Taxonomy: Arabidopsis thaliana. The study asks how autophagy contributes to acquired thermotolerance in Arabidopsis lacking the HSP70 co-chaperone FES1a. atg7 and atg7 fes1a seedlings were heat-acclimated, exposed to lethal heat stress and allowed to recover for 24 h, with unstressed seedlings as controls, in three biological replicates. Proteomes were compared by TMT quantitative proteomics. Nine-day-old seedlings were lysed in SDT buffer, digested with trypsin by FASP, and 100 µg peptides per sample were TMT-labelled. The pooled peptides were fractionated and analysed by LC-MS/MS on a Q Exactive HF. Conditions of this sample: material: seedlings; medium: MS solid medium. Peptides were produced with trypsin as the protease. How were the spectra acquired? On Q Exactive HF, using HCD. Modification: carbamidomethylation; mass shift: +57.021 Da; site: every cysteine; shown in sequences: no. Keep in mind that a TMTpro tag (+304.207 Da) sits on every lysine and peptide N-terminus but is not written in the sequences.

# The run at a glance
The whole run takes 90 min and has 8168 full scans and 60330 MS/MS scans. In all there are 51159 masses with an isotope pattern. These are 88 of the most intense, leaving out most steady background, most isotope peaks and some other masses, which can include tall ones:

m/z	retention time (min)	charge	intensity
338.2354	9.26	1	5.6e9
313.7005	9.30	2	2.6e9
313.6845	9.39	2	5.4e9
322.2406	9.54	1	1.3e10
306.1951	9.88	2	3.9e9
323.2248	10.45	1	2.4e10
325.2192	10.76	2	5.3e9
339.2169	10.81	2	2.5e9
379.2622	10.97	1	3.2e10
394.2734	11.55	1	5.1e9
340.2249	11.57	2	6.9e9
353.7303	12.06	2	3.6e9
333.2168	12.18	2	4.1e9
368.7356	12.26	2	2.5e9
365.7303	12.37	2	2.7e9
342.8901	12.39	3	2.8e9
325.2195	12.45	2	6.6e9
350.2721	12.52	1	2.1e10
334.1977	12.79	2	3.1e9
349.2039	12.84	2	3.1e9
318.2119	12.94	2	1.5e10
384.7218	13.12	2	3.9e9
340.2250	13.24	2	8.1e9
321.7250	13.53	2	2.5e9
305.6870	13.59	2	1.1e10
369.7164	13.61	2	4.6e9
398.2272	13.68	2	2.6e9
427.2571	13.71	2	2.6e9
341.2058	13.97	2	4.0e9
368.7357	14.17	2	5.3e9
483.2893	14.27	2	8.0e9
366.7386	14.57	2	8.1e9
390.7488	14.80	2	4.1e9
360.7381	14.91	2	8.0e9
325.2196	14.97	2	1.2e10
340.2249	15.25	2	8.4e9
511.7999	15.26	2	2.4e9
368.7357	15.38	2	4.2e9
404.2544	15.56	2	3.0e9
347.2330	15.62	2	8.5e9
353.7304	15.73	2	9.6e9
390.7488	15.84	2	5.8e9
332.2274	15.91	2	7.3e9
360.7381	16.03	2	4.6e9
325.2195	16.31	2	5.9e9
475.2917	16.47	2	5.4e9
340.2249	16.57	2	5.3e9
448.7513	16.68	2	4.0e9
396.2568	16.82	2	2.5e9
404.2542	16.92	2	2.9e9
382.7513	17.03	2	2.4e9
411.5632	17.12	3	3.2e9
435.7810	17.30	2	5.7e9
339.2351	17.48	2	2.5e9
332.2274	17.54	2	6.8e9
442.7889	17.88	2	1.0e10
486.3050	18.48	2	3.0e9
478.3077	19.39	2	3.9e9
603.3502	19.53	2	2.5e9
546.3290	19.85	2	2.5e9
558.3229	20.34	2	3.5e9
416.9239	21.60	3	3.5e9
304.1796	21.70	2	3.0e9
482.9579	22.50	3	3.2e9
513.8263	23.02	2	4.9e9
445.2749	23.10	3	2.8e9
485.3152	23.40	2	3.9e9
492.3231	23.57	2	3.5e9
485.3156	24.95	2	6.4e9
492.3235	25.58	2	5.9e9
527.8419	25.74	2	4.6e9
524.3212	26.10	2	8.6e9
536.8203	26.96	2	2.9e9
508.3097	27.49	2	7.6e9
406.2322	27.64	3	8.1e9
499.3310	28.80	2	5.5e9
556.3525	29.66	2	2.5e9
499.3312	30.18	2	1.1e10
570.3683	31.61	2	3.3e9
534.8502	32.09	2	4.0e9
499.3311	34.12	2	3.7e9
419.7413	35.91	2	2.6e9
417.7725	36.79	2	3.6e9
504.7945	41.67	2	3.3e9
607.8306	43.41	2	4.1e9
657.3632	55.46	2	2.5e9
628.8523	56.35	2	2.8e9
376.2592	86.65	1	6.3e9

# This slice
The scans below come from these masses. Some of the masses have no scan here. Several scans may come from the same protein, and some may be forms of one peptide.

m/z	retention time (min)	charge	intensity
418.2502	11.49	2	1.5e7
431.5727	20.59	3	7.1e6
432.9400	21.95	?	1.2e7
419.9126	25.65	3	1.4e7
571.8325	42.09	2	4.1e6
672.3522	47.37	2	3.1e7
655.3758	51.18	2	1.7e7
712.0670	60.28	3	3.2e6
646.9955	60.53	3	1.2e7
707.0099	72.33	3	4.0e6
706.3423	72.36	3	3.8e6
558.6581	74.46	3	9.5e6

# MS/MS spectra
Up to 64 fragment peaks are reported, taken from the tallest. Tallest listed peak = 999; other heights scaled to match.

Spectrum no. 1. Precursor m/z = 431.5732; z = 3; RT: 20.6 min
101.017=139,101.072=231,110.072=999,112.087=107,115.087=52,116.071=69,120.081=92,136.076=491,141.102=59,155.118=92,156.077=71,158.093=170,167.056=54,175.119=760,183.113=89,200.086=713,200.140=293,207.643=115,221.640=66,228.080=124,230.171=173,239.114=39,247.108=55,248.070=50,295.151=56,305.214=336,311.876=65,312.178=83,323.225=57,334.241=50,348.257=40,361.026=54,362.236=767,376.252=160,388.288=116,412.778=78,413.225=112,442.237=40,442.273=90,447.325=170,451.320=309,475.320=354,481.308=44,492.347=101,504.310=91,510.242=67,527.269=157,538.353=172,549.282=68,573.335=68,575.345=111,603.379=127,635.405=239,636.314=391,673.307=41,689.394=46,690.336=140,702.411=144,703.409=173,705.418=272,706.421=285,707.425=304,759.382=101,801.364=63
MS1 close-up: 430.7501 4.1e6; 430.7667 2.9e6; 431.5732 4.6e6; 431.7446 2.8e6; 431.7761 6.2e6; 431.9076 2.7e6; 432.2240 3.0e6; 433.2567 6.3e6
Plausible peptides:
  GIQYNTHR [secure, 99%]
From: Cytochrome b561 and DOMON domain-containing protein At4g12980 (At4g12980, Q9SV71)
Fragment ions: 101.072: Imm-Q | 110.072: Imm-H | 112.087: Imm-R-NH3 | 136.076: Imm-Y | 158.093: y1-NH3 | 175.119: y1 | 239.114: TH internal | 295.151: y2-NH3 | 305.214: whole tag | 312.178: y2 | 334.241: a1 | 362.236: b1 | 413.225: y3 | 447.325: a2 | 475.320: b2 | 510.242: y4-NH3 | 527.269: y4 | 603.379: b3 | 673.307: y5-NH3 | 690.336: y5 | 801.364: y6-NH3

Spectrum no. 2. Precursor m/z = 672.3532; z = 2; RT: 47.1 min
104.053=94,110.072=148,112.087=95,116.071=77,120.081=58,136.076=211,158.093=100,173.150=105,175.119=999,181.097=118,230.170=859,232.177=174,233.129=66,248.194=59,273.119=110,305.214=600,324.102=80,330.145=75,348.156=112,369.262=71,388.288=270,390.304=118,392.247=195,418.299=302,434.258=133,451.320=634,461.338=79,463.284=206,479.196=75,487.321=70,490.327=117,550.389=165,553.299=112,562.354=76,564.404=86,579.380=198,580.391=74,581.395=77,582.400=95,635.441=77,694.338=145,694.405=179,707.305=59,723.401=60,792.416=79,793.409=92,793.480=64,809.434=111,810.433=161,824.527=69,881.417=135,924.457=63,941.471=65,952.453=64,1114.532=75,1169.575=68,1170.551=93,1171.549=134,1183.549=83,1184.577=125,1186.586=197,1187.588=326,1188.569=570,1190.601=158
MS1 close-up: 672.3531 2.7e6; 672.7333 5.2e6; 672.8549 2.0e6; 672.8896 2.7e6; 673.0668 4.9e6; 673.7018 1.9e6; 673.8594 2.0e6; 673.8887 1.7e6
Plausible peptides:
  SAPYSMIDR [secure, 99%]
From: UDP-sulfoquinovose synthase, chloroplastic (SQD1, O48917)
Fragment ions: 104.053: Imm-M | 112.087: Imm-R-NH3 | 136.076: Imm-Y | 158.093: y1-NH3 | 175.119: y1 | 273.119: y2-NH3 | 305.214: whole tag | 330.145: PYS-H2O internal | 348.156: PYS internal | 392.247: b1 | 463.284: b2 | 479.196: PYSM internal | 707.305: PYSMID internal | 723.401: b4 | 792.416: b5-H2O | 810.433: b5 | 881.417: y7 | 941.471: b6 | 952.453: y8 | 1169.575: b8

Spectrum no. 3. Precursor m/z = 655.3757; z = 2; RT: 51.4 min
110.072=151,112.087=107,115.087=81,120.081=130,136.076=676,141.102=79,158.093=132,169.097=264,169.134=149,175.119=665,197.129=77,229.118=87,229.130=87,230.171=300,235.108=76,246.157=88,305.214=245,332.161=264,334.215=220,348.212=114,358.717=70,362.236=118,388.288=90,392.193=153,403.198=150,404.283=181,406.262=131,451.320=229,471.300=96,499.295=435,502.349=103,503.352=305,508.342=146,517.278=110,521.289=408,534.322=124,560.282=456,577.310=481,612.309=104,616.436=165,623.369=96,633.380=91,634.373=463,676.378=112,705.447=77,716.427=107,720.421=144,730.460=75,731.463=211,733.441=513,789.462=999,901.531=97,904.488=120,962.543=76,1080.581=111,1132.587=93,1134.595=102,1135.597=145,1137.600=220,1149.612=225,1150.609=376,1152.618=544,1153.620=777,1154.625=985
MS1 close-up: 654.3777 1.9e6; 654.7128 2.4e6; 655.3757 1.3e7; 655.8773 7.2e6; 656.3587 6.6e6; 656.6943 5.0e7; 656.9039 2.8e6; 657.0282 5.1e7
Plausible peptides:
  TDLVPAYAR [secure, 99%]
From: Serine/threonine-protein phosphatase 2A 65 kDa regulatory subunit A gamma isoform (PP2AA3, Q38951)
Fragment ions: 112.087: Imm-R-NH3 | 136.076: Imm-Y | 158.093: y1-NH3 | 175.119: y1 | 229.130: y2-NH3 | 246.157: y2 | 305.214: whole tag | 332.161: PAY internal | 392.193: y3-NH3 | 403.198: PAYA internal | 406.262: b1 | 521.289: b2 | 560.282: y5-NH3 | 577.310: y5 | 634.373: b3 | 676.378: y6 | 705.447: a4 | 733.441: b4 | 789.462: y7 | 901.531: b6 | 904.488: y8

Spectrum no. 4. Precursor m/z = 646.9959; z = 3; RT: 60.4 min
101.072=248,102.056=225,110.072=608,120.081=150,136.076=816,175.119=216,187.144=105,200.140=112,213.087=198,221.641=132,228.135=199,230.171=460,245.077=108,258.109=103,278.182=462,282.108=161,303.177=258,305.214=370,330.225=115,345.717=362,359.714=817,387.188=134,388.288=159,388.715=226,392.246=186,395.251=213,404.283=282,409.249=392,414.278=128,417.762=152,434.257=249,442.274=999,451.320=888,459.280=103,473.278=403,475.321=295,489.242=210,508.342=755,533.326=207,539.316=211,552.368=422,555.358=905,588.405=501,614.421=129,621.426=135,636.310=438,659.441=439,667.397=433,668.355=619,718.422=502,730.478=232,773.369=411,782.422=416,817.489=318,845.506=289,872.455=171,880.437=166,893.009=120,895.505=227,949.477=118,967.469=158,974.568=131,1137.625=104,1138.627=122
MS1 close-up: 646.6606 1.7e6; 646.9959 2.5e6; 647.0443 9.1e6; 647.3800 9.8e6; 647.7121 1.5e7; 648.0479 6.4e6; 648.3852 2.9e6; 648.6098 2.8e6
Plausible peptides:
  SFEPDSVVHFGEQR via the M+1 peak [secure, 99%]
From: UDP-sulfoquinovose synthase, chloroplastic (SQD1, O48917)
Fragment ions: 101.072: Imm-Q | 102.056: Imm-E | 110.072: Imm-H | 120.081: Imm-F | 175.119: y1 | 303.177: y2 | 305.214: whole tag | 387.188: y6++ | 392.246: b1 | 489.242: y4 | 539.316: b2 | 636.310: y5 | 668.355: b3 | 773.369: y6 | 880.437: b5 | 967.469: b6

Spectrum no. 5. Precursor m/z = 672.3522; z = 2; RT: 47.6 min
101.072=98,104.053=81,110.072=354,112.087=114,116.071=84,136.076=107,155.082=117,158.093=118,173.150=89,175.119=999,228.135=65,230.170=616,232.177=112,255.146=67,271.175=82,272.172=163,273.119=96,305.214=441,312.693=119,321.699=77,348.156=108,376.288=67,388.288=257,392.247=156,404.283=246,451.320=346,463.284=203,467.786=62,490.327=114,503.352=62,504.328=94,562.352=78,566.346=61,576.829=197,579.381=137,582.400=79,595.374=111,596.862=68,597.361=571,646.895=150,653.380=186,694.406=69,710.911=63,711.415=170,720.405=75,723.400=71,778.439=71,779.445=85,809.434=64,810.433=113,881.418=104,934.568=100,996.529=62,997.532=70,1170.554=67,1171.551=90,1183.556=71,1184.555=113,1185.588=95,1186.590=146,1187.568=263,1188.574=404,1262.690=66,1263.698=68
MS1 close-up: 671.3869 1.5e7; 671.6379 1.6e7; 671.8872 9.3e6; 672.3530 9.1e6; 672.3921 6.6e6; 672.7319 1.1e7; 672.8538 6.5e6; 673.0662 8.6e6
Same precursor as scan 2. Recurring here: that scan's b1, b2, b4, b5, y1 and y7.
Plausible peptides:
  SAPYSMIDR [secure, 99%]
From: UDP-sulfoquinovose synthase, chloroplastic (SQD1, O48917)
Fragment ions: 104.053: Imm-M | 112.087: Imm-R-NH3 | 136.076: Imm-Y | 158.093: y1-NH3 | 175.119: y1 | 273.119: y2-NH3 | 305.214: whole tag | 348.156: PYS internal | 392.247: b1 | 463.284: b2 | 723.400: b4 | 810.433: b5 | 881.418: y7

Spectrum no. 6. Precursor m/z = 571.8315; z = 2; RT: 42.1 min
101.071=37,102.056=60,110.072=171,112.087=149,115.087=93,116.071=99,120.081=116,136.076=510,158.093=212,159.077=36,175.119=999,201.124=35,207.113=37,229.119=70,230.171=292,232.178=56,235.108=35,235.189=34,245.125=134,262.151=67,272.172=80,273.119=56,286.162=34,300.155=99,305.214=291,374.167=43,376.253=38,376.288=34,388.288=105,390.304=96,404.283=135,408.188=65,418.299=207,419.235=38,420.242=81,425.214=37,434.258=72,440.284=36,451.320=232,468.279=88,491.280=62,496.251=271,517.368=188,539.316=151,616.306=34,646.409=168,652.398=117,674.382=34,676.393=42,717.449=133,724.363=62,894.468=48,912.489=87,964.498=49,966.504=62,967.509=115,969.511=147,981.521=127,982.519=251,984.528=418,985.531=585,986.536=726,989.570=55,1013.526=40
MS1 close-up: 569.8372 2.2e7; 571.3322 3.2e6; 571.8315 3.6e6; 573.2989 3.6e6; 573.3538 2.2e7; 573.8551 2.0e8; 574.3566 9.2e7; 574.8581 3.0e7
Plausible peptides:
  IVEAYSR via the M+1 peak [probable, 85%]
Fragment ions: 102.056: Imm-E | 112.087: Imm-R-NH3 | 136.076: Imm-Y | 158.093: y1-NH3 | 175.119: y1 | 245.125: y2-NH3 | 262.151: y2 | 300.155: VEA internal | 305.214: whole tag | 390.304: a1 | 408.188: y3-NH3 | 418.299: b1 | 425.214: y3 | 496.251: y4 | 517.368: b2 | 646.409: b3 | 717.449: b4 | 724.363: y6

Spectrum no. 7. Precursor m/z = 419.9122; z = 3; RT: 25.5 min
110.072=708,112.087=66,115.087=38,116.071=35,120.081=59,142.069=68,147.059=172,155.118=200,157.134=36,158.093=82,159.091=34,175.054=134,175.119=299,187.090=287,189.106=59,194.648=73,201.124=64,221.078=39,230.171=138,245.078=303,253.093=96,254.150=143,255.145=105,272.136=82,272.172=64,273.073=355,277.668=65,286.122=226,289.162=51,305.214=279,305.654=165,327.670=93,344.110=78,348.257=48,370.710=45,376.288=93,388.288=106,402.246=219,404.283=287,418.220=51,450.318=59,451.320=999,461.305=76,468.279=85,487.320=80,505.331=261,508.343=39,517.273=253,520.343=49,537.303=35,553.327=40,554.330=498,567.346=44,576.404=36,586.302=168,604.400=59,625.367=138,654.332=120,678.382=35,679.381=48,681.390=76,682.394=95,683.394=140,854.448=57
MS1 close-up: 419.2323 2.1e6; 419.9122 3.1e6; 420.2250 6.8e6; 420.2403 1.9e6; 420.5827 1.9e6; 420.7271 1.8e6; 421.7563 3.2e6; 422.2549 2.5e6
Plausible peptides:
  VTVHDINR [secure, 99%]
From: Probable 3-hydroxyisobutyrate dehydrogenase, mitochondrial (At4g20930, Q9SUC0)
Fragment ions: 110.072: Imm-H | 112.087: Imm-R-NH3 | 158.093: y1-NH3 | 175.119: y1 | 272.136: y2-NH3 | 289.162: y2 | 305.214: whole tag | 327.670: y5++ | 376.288: a1 | 402.246: y3 | 404.283: b1 | 487.320: b2-H2O | 505.331: b2 | 517.273: y4 | 576.404: a3 | 604.400: b3 | 654.332: y5 | 854.448: y7

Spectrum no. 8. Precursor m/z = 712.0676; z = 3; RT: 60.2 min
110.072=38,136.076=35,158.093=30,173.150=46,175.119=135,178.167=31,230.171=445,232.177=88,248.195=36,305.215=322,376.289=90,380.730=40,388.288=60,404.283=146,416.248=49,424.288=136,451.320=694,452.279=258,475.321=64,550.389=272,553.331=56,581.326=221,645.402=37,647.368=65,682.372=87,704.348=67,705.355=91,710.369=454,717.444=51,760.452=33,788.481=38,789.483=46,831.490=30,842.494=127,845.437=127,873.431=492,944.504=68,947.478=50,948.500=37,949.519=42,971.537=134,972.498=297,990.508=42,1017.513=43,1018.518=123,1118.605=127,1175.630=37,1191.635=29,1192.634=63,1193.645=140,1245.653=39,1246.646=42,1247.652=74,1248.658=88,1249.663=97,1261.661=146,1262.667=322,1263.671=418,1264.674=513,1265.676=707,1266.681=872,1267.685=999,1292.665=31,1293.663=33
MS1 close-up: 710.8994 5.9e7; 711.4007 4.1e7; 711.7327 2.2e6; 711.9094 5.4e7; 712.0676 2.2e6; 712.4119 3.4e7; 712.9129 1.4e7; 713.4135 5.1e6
Plausible peptides:
  DLNLAAASAEEVGHK via the M+1 peak [outside chance, 35%]
  VDYEKIVRSTCR [outside chance, 5%]
More than one peptide fits the precursor and some of the fragments.
From: Probable 3-hydroxyisobutyrate dehydrogenase, mitochondrial (At4g20930, Q9SUC0), if the peptide is right
Fragment ions for the first candidate: 110.072: Imm-H | 305.215: whole tag | 451.320: y1 | 645.402: y3 | 647.368: b3 | 760.452: b4 | 831.490: b5

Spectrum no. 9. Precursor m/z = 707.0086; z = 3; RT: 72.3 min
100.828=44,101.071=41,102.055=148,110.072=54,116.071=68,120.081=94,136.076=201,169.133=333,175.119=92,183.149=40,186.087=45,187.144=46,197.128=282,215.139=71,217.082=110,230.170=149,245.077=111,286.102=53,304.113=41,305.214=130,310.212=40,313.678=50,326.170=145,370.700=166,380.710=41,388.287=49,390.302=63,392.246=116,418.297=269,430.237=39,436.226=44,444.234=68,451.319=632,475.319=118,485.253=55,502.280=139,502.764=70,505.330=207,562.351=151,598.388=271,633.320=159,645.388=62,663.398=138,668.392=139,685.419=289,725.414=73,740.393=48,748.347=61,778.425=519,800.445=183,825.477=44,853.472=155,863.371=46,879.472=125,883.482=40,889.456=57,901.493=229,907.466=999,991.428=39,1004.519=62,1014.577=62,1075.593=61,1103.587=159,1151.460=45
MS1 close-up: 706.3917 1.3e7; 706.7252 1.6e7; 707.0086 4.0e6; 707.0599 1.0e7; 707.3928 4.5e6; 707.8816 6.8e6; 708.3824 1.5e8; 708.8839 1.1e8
Plausible peptides:
  SIYGQLCQDDMPMVR via the M+2 peak [secure, 98%]
From: Serine/threonine-protein phosphatase 2A 65 kDa regulatory subunit A gamma isoform (PP2AA3, Q38951)
Fragment ions: 101.071: Imm-Q | 136.076: Imm-Y | 175.119: y1 | 305.214: whole tag | 392.246: b1 | 485.253: y4-NH3 | 502.280: y4 | 505.330: b2 | 633.320: y5 | 668.392: b3 | 725.414: b4 | 748.347: y6 | 825.477: a5 | 853.472: b5 | 863.371: y7 | 991.428: y8 | 1151.460: y9

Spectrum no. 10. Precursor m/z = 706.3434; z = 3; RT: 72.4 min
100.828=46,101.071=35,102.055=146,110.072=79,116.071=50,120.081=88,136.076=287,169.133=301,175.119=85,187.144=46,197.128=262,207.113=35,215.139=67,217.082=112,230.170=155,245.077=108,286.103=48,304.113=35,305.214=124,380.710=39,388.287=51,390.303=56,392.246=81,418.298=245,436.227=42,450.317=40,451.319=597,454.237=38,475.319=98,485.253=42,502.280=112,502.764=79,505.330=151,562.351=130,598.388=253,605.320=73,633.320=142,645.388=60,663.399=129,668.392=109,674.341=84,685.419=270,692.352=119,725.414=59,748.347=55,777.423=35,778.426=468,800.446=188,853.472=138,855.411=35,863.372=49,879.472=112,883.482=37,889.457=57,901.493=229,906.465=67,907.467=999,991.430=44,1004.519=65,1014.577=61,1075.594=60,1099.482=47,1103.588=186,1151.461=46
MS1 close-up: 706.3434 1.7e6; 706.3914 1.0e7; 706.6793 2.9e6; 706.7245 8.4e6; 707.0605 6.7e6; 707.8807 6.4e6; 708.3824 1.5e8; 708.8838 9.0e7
Plausible peptides:
  SIYGQLCQDDMPMVR [secure, 99%]
From: Serine/threonine-protein phosphatase 2A 65 kDa regulatory subunit A gamma isoform (PP2AA3, Q38951)
Fragment ions: 101.071: Imm-Q | 136.076: Imm-Y | 175.119: y1 | 305.214: whole tag | 392.246: b1 | 485.253: y4-NH3 | 502.280: y4 | 505.330: b2 | 633.320: y5 | 668.392: b3 | 725.414: b4 | 748.347: y6 | 853.472: b5 | 863.372: y7 | 991.430: y8 | 1151.461: y9

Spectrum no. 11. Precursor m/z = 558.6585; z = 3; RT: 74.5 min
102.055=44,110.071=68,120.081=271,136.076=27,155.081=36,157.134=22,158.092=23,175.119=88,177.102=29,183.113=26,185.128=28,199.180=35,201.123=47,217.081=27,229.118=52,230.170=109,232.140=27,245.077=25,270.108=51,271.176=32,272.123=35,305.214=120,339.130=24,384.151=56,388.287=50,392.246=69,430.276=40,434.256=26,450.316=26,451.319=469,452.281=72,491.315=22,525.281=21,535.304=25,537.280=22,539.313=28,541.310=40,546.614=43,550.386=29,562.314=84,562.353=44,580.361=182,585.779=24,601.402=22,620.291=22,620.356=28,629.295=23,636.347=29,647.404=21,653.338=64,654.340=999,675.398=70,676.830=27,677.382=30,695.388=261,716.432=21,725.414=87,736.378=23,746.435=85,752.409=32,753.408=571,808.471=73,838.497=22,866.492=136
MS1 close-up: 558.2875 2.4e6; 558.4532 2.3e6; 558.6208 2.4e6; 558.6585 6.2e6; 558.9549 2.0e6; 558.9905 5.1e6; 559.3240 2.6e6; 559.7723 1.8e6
Plausible peptides:
  FSDVILDEK [secure, 99%]
From: 1-(5-phosphoribosyl)-5-[(5-phosphoribosylamino)methylideneamino] imidazole-4-carboxamide isomerase HISN3, chloroplastic (HISN3, O82782)
Fragment ions: 102.055: Imm-E | 120.081: Imm-F | 201.123: LD-CO internal | 217.081: DE-CO internal | 229.118: LD internal | 245.077: DE internal | 305.214: whole tag | 451.319: y1 | 452.281: b1 | 539.313: b2 | 562.353: y2-H2O | 580.361: y2 | 654.340: b3 | 677.382: y3-H2O | 695.388: y3 | 725.414: a4 | 753.408: b4 | 808.471: y4 | 838.497: a5 | 866.492: b5

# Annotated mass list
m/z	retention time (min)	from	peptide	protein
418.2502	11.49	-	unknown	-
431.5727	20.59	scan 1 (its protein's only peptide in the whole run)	GIQYNTHR	At4g12980 (rests on one peptide)
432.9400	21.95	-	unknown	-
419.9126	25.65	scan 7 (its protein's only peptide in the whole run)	VTVHDINR	At4g20930 (rests on one peptide)
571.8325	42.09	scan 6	IVEAYSR via the M+1 peak	-
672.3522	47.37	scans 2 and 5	SAPYSMIDR	SQD1
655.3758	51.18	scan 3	TDLVPAYAR	PP2AA3
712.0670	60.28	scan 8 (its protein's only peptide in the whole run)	DLNLAAASAEEVGHK via the M+1 peak (only a guess)	At4g20930, if the peptide is right (rests on one peptide)
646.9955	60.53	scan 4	SFEPDSVVHFGEQR via the M+1 peak	SQD1
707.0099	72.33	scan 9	SIYGQLCQDDMPMVR via the M+2 peak	PP2AA3
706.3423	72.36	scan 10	SIYGQLCQDDMPMVR	PP2AA3
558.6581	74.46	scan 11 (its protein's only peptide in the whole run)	FSDVILDEK	HISN3 (rests on one peptide)

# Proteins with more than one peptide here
- Scans 2, 4 and 5: 2 peptides of UDP-sulfoquinovose synthase, chloroplastic (SQD1, O48917). These scans cover residues 171-193 of its 477 residues.
- Scans 3, 9 and 10: 2 peptides of Serine/threonine-protein phosphatase 2A 65 kDa regulatory subunit A gamma isoform (PP2AA3, Q38951). These scans cover residues 166-180 and 279-287 of its 587 residues.